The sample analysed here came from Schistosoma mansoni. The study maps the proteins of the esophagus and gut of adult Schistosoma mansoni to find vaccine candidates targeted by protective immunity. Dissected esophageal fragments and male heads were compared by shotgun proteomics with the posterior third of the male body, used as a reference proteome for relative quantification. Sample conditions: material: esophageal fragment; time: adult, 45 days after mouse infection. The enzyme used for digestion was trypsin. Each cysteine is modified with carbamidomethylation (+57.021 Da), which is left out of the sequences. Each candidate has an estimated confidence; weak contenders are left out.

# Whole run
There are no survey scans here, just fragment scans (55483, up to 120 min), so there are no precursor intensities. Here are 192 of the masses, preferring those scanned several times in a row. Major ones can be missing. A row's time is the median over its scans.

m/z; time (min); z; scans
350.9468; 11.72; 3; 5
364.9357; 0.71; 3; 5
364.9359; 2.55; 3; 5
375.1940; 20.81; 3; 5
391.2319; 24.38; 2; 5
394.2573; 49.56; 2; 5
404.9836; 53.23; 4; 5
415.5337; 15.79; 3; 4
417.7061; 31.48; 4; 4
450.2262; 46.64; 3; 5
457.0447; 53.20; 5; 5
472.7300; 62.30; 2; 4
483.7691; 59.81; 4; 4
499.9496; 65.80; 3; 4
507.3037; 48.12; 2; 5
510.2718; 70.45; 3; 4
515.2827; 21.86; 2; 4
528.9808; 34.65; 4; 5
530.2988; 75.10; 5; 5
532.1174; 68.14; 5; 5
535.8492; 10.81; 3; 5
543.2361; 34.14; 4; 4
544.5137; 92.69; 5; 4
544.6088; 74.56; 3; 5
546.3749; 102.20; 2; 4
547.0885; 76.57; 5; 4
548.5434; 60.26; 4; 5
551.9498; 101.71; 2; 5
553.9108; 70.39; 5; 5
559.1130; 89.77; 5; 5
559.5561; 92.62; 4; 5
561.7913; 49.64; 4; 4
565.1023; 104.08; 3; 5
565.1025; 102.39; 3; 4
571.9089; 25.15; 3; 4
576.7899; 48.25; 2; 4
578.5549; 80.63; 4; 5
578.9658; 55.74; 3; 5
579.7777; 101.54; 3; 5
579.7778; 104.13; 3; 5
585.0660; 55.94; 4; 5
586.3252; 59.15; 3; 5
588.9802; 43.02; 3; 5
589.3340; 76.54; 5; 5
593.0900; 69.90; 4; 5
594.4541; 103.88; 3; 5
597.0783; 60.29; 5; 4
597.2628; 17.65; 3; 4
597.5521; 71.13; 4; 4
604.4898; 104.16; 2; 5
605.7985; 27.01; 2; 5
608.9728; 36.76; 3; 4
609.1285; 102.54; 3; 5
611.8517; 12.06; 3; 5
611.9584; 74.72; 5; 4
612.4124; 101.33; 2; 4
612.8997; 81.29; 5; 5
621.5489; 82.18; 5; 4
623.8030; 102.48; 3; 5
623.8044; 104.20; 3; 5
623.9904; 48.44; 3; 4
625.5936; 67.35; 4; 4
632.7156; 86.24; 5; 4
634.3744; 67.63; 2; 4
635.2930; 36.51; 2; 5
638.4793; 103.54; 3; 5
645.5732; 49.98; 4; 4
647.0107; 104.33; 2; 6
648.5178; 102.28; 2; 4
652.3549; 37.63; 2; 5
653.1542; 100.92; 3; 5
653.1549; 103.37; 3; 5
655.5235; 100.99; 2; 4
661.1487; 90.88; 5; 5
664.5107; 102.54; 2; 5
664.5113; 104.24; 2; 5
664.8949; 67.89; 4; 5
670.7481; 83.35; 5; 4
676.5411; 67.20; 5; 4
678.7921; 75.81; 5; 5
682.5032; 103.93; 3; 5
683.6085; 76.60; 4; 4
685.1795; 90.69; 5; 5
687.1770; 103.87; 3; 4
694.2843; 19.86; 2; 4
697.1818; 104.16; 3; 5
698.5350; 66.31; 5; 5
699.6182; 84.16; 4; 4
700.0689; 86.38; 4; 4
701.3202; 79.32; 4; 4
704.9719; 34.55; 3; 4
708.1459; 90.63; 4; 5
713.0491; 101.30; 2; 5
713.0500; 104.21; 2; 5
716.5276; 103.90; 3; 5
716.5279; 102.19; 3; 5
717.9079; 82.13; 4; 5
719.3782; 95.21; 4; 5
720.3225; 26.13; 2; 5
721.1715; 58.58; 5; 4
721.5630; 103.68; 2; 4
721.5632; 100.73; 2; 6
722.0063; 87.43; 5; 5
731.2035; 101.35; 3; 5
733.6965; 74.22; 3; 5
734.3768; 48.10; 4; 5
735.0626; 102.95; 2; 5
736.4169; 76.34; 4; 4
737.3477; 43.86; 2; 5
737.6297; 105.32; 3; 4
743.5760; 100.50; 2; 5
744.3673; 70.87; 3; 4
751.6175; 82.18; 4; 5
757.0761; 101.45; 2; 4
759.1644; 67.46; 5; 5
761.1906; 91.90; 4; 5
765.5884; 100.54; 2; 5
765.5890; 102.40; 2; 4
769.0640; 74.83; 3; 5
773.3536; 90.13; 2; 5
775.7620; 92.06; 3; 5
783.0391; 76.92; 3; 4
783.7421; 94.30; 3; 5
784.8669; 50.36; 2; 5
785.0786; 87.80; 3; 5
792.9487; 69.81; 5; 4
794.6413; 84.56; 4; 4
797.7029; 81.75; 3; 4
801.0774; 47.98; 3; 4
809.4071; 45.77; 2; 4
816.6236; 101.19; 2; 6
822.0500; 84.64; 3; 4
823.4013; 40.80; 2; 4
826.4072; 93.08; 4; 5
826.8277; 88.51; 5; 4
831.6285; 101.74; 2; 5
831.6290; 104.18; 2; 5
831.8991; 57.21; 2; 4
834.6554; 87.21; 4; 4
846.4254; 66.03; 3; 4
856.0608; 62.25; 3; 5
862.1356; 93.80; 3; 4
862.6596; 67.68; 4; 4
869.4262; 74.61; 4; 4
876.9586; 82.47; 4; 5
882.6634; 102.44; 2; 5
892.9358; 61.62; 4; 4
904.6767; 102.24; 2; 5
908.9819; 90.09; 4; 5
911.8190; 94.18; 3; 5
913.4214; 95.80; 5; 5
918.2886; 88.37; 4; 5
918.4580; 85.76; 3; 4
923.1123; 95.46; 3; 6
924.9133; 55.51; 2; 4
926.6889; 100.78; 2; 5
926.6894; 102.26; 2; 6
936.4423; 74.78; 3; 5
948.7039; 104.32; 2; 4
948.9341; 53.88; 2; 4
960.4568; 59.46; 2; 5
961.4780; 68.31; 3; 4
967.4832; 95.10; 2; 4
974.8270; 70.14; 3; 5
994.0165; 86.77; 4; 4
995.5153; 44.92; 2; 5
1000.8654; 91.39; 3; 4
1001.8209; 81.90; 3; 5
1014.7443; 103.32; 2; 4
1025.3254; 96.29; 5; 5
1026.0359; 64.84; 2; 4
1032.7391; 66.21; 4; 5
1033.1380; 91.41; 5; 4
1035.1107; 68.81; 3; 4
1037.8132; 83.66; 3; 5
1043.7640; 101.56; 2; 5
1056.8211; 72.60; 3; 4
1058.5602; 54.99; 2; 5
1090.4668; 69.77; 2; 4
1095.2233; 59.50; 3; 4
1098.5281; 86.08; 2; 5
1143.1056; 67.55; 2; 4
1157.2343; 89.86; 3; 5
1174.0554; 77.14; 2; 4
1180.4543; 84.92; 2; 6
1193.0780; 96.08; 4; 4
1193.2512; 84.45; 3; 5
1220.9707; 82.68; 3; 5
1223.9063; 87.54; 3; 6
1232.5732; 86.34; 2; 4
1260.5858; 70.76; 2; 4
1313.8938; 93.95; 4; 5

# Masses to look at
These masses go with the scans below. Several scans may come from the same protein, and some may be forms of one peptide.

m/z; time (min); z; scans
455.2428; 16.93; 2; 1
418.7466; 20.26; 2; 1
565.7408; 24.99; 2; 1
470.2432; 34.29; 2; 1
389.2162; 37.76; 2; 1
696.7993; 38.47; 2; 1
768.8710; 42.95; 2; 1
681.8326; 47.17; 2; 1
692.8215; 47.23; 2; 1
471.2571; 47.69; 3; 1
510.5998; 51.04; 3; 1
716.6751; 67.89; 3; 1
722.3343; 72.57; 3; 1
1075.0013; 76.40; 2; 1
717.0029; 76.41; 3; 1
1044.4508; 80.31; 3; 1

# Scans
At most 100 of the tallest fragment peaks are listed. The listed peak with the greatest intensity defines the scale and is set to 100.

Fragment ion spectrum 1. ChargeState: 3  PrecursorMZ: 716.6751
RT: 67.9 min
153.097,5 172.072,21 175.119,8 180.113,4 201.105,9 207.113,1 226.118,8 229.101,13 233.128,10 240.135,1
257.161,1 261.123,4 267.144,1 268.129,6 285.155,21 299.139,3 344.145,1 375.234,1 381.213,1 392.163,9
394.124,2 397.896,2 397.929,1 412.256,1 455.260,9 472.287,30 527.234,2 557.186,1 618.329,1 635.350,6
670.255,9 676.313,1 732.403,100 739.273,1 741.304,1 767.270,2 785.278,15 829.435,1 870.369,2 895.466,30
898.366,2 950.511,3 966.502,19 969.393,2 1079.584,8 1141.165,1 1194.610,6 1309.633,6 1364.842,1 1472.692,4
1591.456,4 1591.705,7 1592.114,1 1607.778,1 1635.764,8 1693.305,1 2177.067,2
Fragment ions: 175.119 -> y1 +R; 375.234 -> y3 +SI; 472.287 -> y4 +P; 635.350 -> y5 +Y; 732.403 -> y6 +P; 895.466 -> y7 +Y; 966.502 -> y8 +A; 1079.584 -> y9 +L; 1194.610 -> y10 +D; 1309.633 -> y11 +D; 1472.692 -> y12 +Y; 1635.764 -> y13 +Y; 172.072 -> b2 +NG; 285.155 -> b3 +I; 676.313 -> b6 +PMY; 455.260 -> y4-17; 618.329 -> y5-17; 267.144 -> b3-18; 268.129 -> b3-17; 257.161 -> a3; 201.105 -> int(PM-28); 229.101 -> int(PM); 233.128 -> int(YP-28); 261.123 -> int(YP); 344.145 -> int(DDL); 392.163 -> int(PMY); 394.124 -> int(YDD); 557.186 -> int(YYDD); 670.255 -> int(PMYYD); 785.278 -> int(PMYYDD)
Plausible peptides:
1) NGIPMYYDDLAYPYPSIR (prob. 0.99)
From: Cytochrome-c oxidase (G4VS06)

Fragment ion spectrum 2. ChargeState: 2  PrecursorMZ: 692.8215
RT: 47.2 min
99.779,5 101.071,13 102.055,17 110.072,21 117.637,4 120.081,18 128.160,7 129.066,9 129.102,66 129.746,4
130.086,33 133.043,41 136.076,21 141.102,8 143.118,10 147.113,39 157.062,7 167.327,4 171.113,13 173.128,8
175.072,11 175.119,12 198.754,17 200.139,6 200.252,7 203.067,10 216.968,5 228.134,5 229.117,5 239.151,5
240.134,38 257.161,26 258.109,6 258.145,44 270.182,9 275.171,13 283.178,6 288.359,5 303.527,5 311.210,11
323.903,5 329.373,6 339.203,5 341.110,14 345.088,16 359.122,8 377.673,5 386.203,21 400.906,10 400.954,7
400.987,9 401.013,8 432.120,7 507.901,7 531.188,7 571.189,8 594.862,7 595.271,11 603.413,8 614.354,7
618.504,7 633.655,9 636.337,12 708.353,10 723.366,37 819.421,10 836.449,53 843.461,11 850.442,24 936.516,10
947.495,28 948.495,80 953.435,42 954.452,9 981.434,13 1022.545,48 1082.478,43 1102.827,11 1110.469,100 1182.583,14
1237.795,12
Fragment ions: 147.113 -> y1 +K; 275.171 -> y2 +Q; 636.337 -> y5 +PLE[Cation:Na]; 723.366 -> y6 +S; 836.449 -> y7 +L; 1022.545 -> y9 +SV; 1182.583 -> y10 +C; 203.067 -> b2 +DS; 1110.469 -> b10; 129.102 -> y1-18; 130.086 -> y1-17; 257.161 -> y2-18; 258.145 -> y2-17; 819.421 -> y7-17; 345.088 -> b3-18; 432.120 -> b4-18; 531.188 -> b5-18; 175.072 -> a2; 1082.478 -> a10; 101.071 -> immonium Q; 133.043 -> immonium C(cam)
Plausible peptides:
1) DSCSVLSPLEQK with a sodium ion in place of a proton (+21.982 Da); the site is not settled (prob. 0.90)
From: Cytochrome-c oxidase (G4VS06)

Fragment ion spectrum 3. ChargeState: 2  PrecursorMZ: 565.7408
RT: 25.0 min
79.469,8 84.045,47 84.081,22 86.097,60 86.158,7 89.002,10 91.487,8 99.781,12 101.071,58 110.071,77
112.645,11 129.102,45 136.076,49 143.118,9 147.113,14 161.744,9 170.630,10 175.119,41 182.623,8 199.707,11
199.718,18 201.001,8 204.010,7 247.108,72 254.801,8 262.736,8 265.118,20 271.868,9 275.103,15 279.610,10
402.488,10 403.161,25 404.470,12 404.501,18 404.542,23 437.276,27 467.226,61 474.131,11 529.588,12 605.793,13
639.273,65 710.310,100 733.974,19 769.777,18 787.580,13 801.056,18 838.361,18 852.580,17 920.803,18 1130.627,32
Fragment ions: 175.119 -> y1 +R; 467.226 -> y3 +YE; 639.273 -> y5 +GD; 710.310 -> y6 +A; 838.361 -> y7 +Q; 275.103 -> b2-18; 403.161 -> b3-18; 265.118 -> a2; 84.045 -> immonium E-18; 101.071 -> immonium Q; 136.076 -> immonium Y
Plausible peptides:
1) EYQAGDYER (prob. 0.99)
From: protein O-GlcNAc transferase (G4VCM2)

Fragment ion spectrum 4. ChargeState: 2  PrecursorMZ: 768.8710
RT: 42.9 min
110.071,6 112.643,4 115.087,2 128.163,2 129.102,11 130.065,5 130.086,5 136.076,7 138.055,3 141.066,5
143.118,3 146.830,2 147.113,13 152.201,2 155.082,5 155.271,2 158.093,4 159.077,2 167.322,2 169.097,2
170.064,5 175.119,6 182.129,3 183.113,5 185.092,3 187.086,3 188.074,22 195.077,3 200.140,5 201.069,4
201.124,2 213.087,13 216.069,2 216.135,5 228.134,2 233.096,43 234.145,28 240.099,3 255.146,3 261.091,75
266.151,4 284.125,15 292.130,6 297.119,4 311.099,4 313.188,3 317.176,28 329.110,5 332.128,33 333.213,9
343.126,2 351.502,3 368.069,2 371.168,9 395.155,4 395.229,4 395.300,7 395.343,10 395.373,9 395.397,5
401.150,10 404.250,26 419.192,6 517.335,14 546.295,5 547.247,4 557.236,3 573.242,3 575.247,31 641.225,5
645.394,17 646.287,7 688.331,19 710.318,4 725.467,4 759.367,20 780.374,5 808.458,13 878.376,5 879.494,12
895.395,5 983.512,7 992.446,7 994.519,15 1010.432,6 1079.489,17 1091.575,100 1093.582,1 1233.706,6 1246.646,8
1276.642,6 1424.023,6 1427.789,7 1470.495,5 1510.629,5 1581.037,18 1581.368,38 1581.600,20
Fragment ions: 147.113 -> y1 +K; 234.145 -> y2 +S; 333.213 -> y3 +V; 404.250 -> y4 +A; 517.335 -> y5 +I; 645.394 -> y6 +Q; 808.458 -> y7 +Y; 879.494 -> y8 +A; 994.519 -> y9 +D; 1091.575 -> y10 +P; 546.295 -> y10^2; 261.091 -> b2 +ME; 332.128 -> b3 +A; 129.102 -> y1-18; 130.086 -> y1-17; 216.135 -> y2-18; 641.225 -> b6-17; 233.096 -> a2; 185.092 -> int(PD-28); 213.087 -> int(PD); 284.125 -> int(PDA); 292.130 -> int(YQ); 313.188 -> int(QIA); 575.247 -> int(PDAYQ); 688.331 -> int(PDAYQI); 136.076 -> immonium Y
Plausible peptides:
1) MEANPDAYQIAVSK (prob. 0.99)
From: Gh regulated tbc protein-1, putative (A0A3Q0KBH2)

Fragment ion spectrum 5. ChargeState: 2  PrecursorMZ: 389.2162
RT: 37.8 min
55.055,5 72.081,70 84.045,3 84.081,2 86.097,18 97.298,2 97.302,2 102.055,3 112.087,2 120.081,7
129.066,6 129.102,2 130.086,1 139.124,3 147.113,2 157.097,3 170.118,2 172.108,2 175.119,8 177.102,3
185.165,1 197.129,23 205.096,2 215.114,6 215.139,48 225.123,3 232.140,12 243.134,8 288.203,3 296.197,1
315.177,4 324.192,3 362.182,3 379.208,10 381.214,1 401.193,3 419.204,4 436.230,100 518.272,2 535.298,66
Fragment ions: 175.119 -> y1 +R; 232.140 -> y2 +G; 379.208 -> y3 +F; 436.230 -> y4 +G; 535.298 -> y5 +V; 243.134 -> b2 +EI; 215.114 -> y2-17; 362.182 -> y3-17; 419.204 -> y4-17; 518.272 -> y5-17; 225.123 -> b2-18; 324.192 -> b3-18; 381.214 -> b4-18; 102.055 -> a1; 215.139 -> a2; 129.102 -> int(VG-28); 157.097 -> int(VG); 177.102 -> int(GF-28); 205.096 -> int(GF); 72.081 -> immonium V; 84.045 -> immonium E-18; 86.097 -> immonium L/I; 112.087 -> immonium R-17; 120.081 -> immonium F
Plausible peptides:
1) EIVGFGR (prob. 0.99)
From: Cytochrome-c oxidase (G4VS06)

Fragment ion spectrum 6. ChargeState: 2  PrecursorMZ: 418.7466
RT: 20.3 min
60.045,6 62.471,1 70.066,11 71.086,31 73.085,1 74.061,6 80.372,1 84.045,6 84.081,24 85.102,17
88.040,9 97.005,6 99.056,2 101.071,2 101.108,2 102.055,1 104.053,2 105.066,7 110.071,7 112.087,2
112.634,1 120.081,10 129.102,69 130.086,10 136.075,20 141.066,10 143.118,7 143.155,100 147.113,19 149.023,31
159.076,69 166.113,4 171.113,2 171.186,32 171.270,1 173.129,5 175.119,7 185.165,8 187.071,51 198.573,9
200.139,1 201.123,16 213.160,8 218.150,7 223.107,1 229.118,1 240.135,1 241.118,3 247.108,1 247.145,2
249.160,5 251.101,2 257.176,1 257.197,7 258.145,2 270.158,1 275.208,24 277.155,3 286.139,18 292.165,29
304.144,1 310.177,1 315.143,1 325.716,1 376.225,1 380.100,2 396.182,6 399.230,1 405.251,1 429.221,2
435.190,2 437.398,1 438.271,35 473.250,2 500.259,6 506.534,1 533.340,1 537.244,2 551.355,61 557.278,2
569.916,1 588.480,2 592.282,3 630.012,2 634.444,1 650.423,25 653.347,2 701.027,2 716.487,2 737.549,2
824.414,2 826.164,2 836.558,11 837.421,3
Fragment ions: 147.113 -> y1 +K; 275.208 -> y2 +K; 438.271 -> y3 +Y; 551.355 -> y4 +L; 650.423 -> y5 +V; 325.716 -> y5^2; 187.071 -> b2 +DA; 286.139 -> b3 +V; 129.102 -> y1-18; 130.086 -> y1-17; 257.197 -> y2-18; 88.040 -> a1; 159.076 -> a2; 258.145 -> a3; 376.225 -> int(VLY); 405.251 -> int(LYK); 84.081 -> immonium K-17; 101.108 -> immonium K; 136.075 -> immonium Y
Plausible peptides:
1) DAVLYKK (prob. 0.99)
From: Cytochrome-c oxidase (G4VS06)

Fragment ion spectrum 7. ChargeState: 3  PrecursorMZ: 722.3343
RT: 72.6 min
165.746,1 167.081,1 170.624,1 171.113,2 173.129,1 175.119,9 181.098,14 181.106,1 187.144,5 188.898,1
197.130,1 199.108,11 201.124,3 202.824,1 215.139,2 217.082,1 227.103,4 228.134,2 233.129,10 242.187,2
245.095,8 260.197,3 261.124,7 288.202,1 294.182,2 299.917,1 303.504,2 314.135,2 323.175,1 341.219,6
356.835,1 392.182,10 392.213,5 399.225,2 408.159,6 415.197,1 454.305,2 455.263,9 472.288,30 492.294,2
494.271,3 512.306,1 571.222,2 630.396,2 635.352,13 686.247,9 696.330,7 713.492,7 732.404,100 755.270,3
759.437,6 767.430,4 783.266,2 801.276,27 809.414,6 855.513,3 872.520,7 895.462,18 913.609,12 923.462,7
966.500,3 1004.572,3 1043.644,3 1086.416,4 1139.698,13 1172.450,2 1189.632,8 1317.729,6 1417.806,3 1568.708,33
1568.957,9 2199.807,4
Compared with scan 1, the neutral mass is about 16.98 Da heavier. The peaks in common include that scan's y1, y4, y5, y6, y7 and y8.
Fragment ions: 175.119 -> y1 +R; 288.202 -> y2 +I; 472.288 -> y4 +PS; 635.352 -> y5 +Y; 732.404 -> y6 +P; 895.462 -> y7 +Y; 966.500 -> y8 +A; 1086.416 -> b9; 455.263 -> y4-17; 228.134 -> y4-17^2; 408.159 -> int(PM[Oxidation]Y); 571.222 -> int(PM[Oxidation]YY); 686.247 -> int(PM[Oxidation]YYD); 801.276 -> int(PM[Oxidation]YYDD)
Plausible peptides:
1) N[Deamidated]GIPM[Oxidation]YYDDLAYPYPSIR (prob. 0.90)
From: Cytochrome-c oxidase (G4VS06)

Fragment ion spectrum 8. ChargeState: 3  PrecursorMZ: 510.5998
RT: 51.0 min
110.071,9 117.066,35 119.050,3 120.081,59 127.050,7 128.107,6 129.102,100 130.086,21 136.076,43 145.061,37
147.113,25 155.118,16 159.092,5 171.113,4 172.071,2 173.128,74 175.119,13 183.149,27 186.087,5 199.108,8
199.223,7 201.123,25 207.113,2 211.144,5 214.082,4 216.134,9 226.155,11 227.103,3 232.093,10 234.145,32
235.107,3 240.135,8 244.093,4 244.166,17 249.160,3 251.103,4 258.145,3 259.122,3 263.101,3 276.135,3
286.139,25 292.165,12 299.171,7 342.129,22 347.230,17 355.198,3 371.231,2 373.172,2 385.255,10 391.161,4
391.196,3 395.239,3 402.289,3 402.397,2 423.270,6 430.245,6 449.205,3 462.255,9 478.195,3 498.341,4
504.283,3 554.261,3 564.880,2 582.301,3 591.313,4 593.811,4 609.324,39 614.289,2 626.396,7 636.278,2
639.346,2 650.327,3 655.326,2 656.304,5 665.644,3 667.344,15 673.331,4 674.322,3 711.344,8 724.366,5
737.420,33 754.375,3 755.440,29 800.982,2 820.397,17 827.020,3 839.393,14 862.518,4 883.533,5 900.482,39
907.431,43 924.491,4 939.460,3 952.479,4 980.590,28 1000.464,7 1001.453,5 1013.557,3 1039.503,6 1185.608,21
Fragment ions: 147.113 -> y1 +K; 234.145 -> y2 +S; 347.230 -> y3 +I; 462.255 -> y4 +D; 609.324 -> y5 +F; 737.420 -> y6 +K; 900.482 -> y7 +Y; 1013.557 -> y8 +I; 1185.608 -> y10 +GD; 145.061 -> b2 +SG; 232.093 -> b3 +S; 129.102 -> y1-18; 130.086 -> y1-17; 216.134 -> y2-18; 591.313 -> y5-18; 127.050 -> b2-18; 214.082 -> b3-18; 117.066 -> a2; 240.135 -> int(GSI-18); 258.145 -> int(GSI); 286.139 -> int(IGD); 373.172 -> int(SIGD); 391.196 -> int(KFD); 449.205 -> int(GDIY); 504.283 -> int(KFDI); 554.261 -> int(YKFD); 120.081 -> immonium F; 136.076 -> immonium Y
Plausible peptides:
1) SGSIGDIYKFDISK (prob. 0.99)
From: Cytochrome-c oxidase (G4VS06)
Likely co-fragmented peptide: ISFQDWPK/2 at m/z 510.76, with 201.123 -> b2; 244.166 -> y2; 430.245 -> y3; 673.331 -> y5; 820.397 -> y6; 907.431 -> y7

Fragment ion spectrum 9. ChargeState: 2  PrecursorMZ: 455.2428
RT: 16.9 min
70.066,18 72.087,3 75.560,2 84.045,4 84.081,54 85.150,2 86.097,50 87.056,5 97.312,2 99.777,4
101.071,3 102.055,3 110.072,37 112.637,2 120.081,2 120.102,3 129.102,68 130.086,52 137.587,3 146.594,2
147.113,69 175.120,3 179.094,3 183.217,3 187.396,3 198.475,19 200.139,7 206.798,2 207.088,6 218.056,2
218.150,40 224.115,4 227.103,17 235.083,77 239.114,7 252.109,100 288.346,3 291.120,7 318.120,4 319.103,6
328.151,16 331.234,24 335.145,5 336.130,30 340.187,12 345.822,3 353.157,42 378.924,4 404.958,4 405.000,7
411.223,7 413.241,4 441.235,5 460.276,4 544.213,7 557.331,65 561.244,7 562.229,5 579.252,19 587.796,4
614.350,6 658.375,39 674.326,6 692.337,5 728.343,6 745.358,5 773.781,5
Fragment ions: 147.113 -> y1 +K; 218.150 -> y2 +A; 331.234 -> y3 +I; 460.276 -> y4 +E; 557.331 -> y5 +P; 658.375 -> y6 +T; 252.109 -> b2 +NH; 353.157 -> b3 +T; 579.252 -> b5 +PE; 692.337 -> b6 +I; 129.102 -> y1-18; 130.086 -> y1-17; 200.139 -> y2-18; 235.083 -> b2-17; 335.145 -> b3-18; 336.130 -> b3-17; 561.244 -> b5-18; 562.229 -> b5-17; 674.326 -> b6-18; 745.358 -> b7-18; 87.056 -> a1; 224.115 -> a2; 227.103 -> int(PE); 239.114 -> int(HT); 328.151 -> int(TPE); 340.187 -> int(PEI); 411.223 -> int(PEIA); 441.235 -> int(TPEI); 70.066 -> immonium P; 84.045 -> immonium E-18; 84.081 -> immonium K-17; 86.097 -> immonium L/I; 102.055 -> immonium E; 110.072 -> immonium H
Plausible peptides:
1) NHTPEIAK (prob. 0.99)
From: Cytochrome-c oxidase (G4VS06)

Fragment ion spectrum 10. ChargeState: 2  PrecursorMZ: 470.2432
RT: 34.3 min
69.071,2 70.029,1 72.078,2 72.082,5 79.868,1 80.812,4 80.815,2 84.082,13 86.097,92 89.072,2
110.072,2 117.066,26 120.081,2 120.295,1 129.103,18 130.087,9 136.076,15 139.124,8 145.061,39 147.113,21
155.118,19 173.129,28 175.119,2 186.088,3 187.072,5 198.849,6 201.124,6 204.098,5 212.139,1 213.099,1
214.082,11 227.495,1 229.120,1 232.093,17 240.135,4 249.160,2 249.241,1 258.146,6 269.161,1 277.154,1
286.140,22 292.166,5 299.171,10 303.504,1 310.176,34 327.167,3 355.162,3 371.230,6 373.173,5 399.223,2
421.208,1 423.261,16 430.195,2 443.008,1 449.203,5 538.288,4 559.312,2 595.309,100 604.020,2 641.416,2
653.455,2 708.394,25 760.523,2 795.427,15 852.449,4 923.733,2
Compared with scan 8, the neutral mass is about 590.31 Da lighter. Recurring here: that scan's b2, b3 and y1. Shifted by that mass: scan 8's y7 to 310.176 (y2 here), y8 to 423.261 (y3 here), y10 to 595.309 (y5 here).
Fragment ions: 147.113 -> y1 +K; 310.176 -> y2 +Y; 423.261 -> y3 +I; 538.288 -> y4 +D; 595.309 -> y5 +G; 708.394 -> y6 +I; 795.427 -> y7 +S; 852.449 -> y8 +G; 145.061 -> b2 +SG; 232.093 -> b3 +S; 129.103 -> y1-18; 130.087 -> y1-17; 292.166 -> y2-18; 214.082 -> b3-18; 327.167 -> b4-18; 117.066 -> a2; 204.098 -> a3; 173.129 -> int(SI-28); 201.124 -> int(SI); 229.120 -> int(DI); 240.135 -> int(GSI-18); 249.160 -> int(IY-28); 258.146 -> int(GSI); 277.154 -> int(IY); 286.140 -> int(IGD); 373.173 -> int(SIGD); 399.223 -> int(IGDI); 449.203 -> int(GDIY); 84.082 -> immonium K-17; 86.097 -> immonium L/I; 136.076 -> immonium Y
Plausible peptides:
1) SGSIGDIYK (prob. 0.99)
From: Cytochrome-c oxidase (G4VS06)

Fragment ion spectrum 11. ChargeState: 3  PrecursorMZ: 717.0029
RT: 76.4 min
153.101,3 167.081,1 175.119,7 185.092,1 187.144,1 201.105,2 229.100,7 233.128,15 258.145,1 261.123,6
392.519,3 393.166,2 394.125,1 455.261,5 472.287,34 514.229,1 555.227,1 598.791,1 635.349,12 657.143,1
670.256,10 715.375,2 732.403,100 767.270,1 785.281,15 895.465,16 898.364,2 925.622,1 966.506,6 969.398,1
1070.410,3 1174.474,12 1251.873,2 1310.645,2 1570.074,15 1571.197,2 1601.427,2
Compared with scan 1, the neutral mass is about 0.98 Da heavier. Shared peaks include that scan's y1, y4, y5, y6, y7 and y8.
Fragment ions: 175.119 -> y1 +R; 472.287 -> y4 +PSI; 635.349 -> y5 +Y; 732.403 -> y6 +P; 895.465 -> y7 +Y; 966.506 -> y8 +A; 514.229 -> b5; 1070.410 -> b9; 455.261 -> y4-17; 715.375 -> y6-17; 258.145 -> a3; 167.081 -> int(PS-18); 185.092 -> int(PS); 201.105 -> int(PM-28); 229.100 -> int(PM); 233.128 -> int(YP-28); 261.123 -> int(YP); 394.125 -> int(YDD); 555.227 -> int(PMYY); 670.256 -> int(PMYYD); 785.281 -> int(PMYYDD)
Plausible peptides:
1) N[Deamidated]GIPMYYDDLAYPYPSIR (prob. 0.85)
2) other (prob. 0.15)
From: Cytochrome-c oxidase (G4VS06)

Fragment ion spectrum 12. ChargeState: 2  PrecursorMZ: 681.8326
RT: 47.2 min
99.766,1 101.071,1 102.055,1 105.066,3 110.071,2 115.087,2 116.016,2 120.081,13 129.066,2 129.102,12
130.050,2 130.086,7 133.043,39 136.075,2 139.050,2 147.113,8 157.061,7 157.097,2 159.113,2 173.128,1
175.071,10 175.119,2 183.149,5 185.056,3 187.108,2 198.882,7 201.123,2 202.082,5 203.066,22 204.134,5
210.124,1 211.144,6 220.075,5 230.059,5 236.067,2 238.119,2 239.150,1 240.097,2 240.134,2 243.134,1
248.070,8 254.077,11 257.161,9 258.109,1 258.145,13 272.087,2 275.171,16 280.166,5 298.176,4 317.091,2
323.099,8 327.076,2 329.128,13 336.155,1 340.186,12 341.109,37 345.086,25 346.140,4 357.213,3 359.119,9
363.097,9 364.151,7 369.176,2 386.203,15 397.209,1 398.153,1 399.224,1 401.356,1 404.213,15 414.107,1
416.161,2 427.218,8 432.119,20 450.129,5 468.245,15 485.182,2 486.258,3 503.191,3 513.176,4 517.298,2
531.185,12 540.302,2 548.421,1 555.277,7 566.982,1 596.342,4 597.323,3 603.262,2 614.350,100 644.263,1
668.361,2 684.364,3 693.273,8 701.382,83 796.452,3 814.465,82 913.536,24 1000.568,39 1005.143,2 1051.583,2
Relative to scan 2, the neutral mass is about 21.98 Da lighter. Shared peaks include scan 2's b2, y1 and y2. Shifted by that mass: scan 2's y5 to 614.350, y6 to 701.382, y7 to 814.465, y9 to 1000.568.
Fragment ions: 147.113 -> y1 +K; 275.171 -> y2 +Q; 404.213 -> y3 +E; 517.298 -> y4 +L; 614.350 -> y5 +P; 701.382 -> y6 +S; 814.465 -> y7 +L; 913.536 -> y8 +V; 1000.568 -> y9 +S; 203.066 -> b2 +DS; 363.097 -> b3 +C; 450.129 -> b4 +S; 129.102 -> y1-18; 130.086 -> y1-17; 257.161 -> y2-18; 258.145 -> y2-17; 386.203 -> y3-18; 596.342 -> y5-18; 597.323 -> y5-17; 796.452 -> y7-18; 399.224 -> y7-17^2; 185.056 -> b2-18; 345.086 -> b3-18; 432.119 -> b4-18; 531.185 -> b5-18; 175.071 -> a2; 159.113 -> int(SV-28); 173.128 -> int(LS-28); 183.149 -> int(PL-28); 187.108 -> int(SV); 201.123 -> int(LS); 211.144 -> int(PL); 220.075 -> int(SC-28); 230.059 -> int(SC-18); 240.097 -> int(EQ-18); 243.134 -> int(LE); 248.070 -> int(SC); 258.109 -> int(EQ); 280.166 -> int(LSP-18); 298.176 -> int(LSP); 340.186 -> int(PLE); 427.218 -> int(SPLE); 468.245 -> int(PLEQ); 101.071 -> immonium Q; 102.055 -> immonium E; 133.043 -> immonium C(cam)
Plausible peptides:
1) DSCSVLSPLEQK (prob. 0.99)
From: Cytochrome-c oxidase (G4VS06)

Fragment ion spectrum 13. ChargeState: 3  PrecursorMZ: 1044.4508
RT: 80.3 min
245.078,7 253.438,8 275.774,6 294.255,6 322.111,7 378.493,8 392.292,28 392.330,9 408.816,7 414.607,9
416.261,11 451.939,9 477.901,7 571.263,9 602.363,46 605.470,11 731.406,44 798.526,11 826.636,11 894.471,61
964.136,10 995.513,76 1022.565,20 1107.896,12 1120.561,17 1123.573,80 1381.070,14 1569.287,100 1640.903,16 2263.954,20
Fragment ions: 416.261 -> y3 +LQR; 602.363 -> y5 +SV; 731.406 -> y6 +E; 894.471 -> y7 +Y; 995.513 -> y8 +T; 1123.573 -> y9 +Q; 245.078 -> int(ED)
Plausible peptides:
1) GFESPEYVEDDEYSDFVQTYESVLQR (prob. 0.60)
2) other (prob. 0.40)
From: Gh regulated tbc protein-1, putative (A0A3Q0KBH2), if the peptide is right

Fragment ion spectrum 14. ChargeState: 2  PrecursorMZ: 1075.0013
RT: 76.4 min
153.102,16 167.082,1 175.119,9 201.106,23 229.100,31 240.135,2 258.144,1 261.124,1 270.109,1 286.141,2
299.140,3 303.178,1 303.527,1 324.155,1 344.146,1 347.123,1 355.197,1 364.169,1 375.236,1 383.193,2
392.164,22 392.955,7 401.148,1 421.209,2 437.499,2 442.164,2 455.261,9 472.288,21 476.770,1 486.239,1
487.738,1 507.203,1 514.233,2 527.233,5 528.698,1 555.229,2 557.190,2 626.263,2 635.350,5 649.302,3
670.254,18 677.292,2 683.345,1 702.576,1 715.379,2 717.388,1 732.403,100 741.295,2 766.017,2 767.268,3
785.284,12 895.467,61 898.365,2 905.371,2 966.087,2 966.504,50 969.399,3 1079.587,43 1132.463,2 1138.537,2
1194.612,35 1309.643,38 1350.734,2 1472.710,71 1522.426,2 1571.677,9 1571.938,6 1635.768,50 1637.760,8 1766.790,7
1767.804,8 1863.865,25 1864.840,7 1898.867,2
Same neutral mass as scan 11, at another charge and at about the same time. Shared peaks include scan 11's b5, y1, y4, y5, y6, y7 and y8.
Fragment ions: 175.119 -> y1 +R; 375.236 -> y3 +SI; 472.288 -> y4 +P; 635.350 -> y5 +Y; 732.403 -> y6 +P; 895.467 -> y7 +Y; 966.504 -> y8 +A; 1079.587 -> y9 +L; 1194.612 -> y10 +D; 1309.643 -> y11 +D; 1472.710 -> y12 +Y; 1635.768 -> y13 +Y; 1863.865 -> y15 +PM; 286.141 -> b3 +N[Deamidated]GI; 383.193 -> b4 +P; 514.233 -> b5 +M; 677.292 -> b6 +Y; 455.261 -> y4-17; 715.379 -> y6-17; 258.144 -> a3; 355.197 -> a4; 486.239 -> a5; 649.302 -> a6; 201.106 -> int(PM-28); 229.100 -> int(PM); 261.124 -> int(YP); 344.146 -> int(DDL); 392.164 -> int(PMY); 442.164 -> int(YYD); 555.229 -> int(PMYY); 557.190 -> int(YYDD); 670.254 -> int(PMYYD); 785.284 -> int(PMYYDD)
Plausible peptides:
1) N[Deamidated]GIPMYYDDLAYPYPSIR (prob. 0.95)
From: Cytochrome-c oxidase (G4VS06)

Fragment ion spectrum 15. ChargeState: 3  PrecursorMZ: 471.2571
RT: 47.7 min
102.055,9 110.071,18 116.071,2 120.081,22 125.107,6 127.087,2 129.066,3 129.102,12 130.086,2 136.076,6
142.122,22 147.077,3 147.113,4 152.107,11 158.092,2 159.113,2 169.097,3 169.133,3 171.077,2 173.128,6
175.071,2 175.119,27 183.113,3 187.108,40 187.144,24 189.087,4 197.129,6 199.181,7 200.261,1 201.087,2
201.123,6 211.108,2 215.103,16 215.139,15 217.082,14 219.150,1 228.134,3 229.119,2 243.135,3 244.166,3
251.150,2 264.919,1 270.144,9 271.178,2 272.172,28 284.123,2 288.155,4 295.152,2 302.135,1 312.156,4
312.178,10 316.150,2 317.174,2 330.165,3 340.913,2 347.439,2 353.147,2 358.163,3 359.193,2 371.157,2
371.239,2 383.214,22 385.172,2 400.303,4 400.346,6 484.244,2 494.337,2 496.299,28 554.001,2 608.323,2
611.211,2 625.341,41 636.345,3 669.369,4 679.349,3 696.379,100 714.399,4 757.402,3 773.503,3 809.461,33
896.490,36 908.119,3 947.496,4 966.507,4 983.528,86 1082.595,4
Fragment ions: 175.119 -> y1 +R; 312.178 -> y2 +H; 383.214 -> y3 +A; 496.299 -> y4 +L; 625.341 -> y5 +E; 696.379 -> y6 +A; 809.461 -> y7 +L; 896.490 -> y8 +S; 983.528 -> y9 +S; 1082.595 -> y10 +V; 215.139 -> b2 +LT; 330.165 -> b3 +D; 158.092 -> y1-17; 295.152 -> y2-17; 679.349 -> y6-17; 966.507 -> y9-17; 197.129 -> b2-18; 312.156 -> b3-18; 187.144 -> a2; 147.077 -> int(SS-28); 159.113 -> int(VS-28); 169.097 -> int(VS-18); 173.128 -> int(SL-28); 175.071 -> int(SS); 183.113 -> int(SL-18); 187.108 -> int(VS); 189.087 -> int(TD-28); 201.087 -> int(AE); 201.123 -> int(SL); 215.103 -> int(DV); 217.082 -> int(TD); 243.135 -> int(EL); 270.144 -> int(SSL-18); 284.123 -> int(DVS-18); 288.155 -> int(SSL); 302.135 -> int(DVS); 316.150 -> int(TDV); 359.193 -> int(SSLA); 102.055 -> immonium E; 110.071 -> immonium H
Plausible peptides:
1) LTDVSSLAELAHR (prob. 0.99)
From: protein O-GlcNAc transferase (G4VCM2)

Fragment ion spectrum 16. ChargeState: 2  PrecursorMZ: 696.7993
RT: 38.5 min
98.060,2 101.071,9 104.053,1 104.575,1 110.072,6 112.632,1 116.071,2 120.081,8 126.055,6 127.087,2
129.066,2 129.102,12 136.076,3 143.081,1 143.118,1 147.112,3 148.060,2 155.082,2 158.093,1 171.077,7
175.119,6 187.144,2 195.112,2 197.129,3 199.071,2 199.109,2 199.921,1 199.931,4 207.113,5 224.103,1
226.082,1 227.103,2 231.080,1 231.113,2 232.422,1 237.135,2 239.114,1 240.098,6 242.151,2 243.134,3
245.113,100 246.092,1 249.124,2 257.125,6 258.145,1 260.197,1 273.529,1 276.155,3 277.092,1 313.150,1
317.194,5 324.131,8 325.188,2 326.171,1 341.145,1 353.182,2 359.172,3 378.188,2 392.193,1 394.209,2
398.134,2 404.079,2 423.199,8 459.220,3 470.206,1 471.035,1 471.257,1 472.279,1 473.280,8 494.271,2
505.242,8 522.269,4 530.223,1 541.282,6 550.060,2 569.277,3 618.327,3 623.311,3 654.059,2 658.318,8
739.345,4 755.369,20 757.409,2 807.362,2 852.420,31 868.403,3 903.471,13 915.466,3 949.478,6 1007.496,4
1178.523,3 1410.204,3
Fragment ions: 148.060 -> y1 +E; 245.113 -> y2 +P; 249.124 -> b2 +FT; 505.242 -> b4 +QQ; 618.327 -> b5 +L; 227.103 -> y2-18; 231.113 -> b2-18; 359.172 -> b3-18; 471.257 -> int(TQQL); 101.071 -> immonium Q; 120.081 -> immonium F
Plausible peptides:
1) FTQQLENDGDPE (prob. 0.90)
From: Gh regulated tbc protein-1, putative (A0A3Q0KBH2)
Likely co-fragmented peptide: GEHVVTMNVDGPPPPEDAAR/3 at m/z 696.67, with 175.119 -> y1; 317.194 -> y3; 324.131 -> b3; 423.199 -> b4; 522.269 -> b5; 623.311 -> b6; 658.318 -> y6; 755.369 -> y7; 852.420 -> y8; 868.403 -> b8; 949.478 -> y9

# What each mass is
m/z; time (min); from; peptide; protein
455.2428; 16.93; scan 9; NHTPEIAK; Cytochrome-c oxidase (G4VS06)
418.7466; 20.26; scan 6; DAVLYKK; Cytochrome-c oxidase (G4VS06)
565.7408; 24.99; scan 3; EYQAGDYER; protein O-GlcNAc transferase (G4VCM2)
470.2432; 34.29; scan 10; SGSIGDIYK; Cytochrome-c oxidase (G4VS06)
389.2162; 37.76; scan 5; EIVGFGR; Cytochrome-c oxidase (G4VS06)
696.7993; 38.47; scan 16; FTQQLENDGDPE; Gh regulated tbc protein-1, putative (A0A3Q0KBH2)
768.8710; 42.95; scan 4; MEANPDAYQIAVSK; Gh regulated tbc protein-1, putative (A0A3Q0KBH2)
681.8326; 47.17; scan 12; DSCSVLSPLEQK; Cytochrome-c oxidase (G4VS06)
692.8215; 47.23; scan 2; DSCSVLSPLEQK and a sodium ion in place of a proton (+21.982 Da), position not fixed by the fragments; Cytochrome-c oxidase (G4VS06)
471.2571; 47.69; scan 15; LTDVSSLAELAHR; protein O-GlcNAc transferase (G4VCM2)
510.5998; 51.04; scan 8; SGSIGDIYKFDISK; Cytochrome-c oxidase (G4VS06)
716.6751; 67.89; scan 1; NGIPMYYDDLAYPYPSIR; Cytochrome-c oxidase (G4VS06)
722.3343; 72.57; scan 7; N[Deamidated]GIPM[Oxidation]YYDDLAYPYPSIR; Cytochrome-c oxidase (G4VS06)
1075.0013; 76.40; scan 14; N[Deamidated]GIPMYYDDLAYPYPSIR; Cytochrome-c oxidase (G4VS06)
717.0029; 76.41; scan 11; N[Deamidated]GIPMYYDDLAYPYPSIR; Cytochrome-c oxidase (G4VS06)
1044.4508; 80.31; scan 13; GFESPEYVEDDEYSDFVQTYESVLQR (uncertain); Gh regulated tbc protein-1, putative (A0A3Q0KBH2), if the peptide is right

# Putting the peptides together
- Scans 1, 2, 5, 6, 7, 8, 9, 10, 11, 12 and 14: 7 peptides of Cytochrome-c oxidase (G4VS06). These scans cover residues 25-36, 45-69, 72-79, 158-164 and 169-182 of its 188 residues.
- Scans 3 and 15: 2 peptides of protein O-GlcNAc transferase (G4VCM2). These scans cover residues 28-49 of its 1063 residues.
- Scans 4 and 16: 2 peptides of Gh regulated tbc protein-1, putative (A0A3Q0KBH2). These scans cover residues 85-98 and 331-342 of its 342 residues. Scan 13 may belong here too.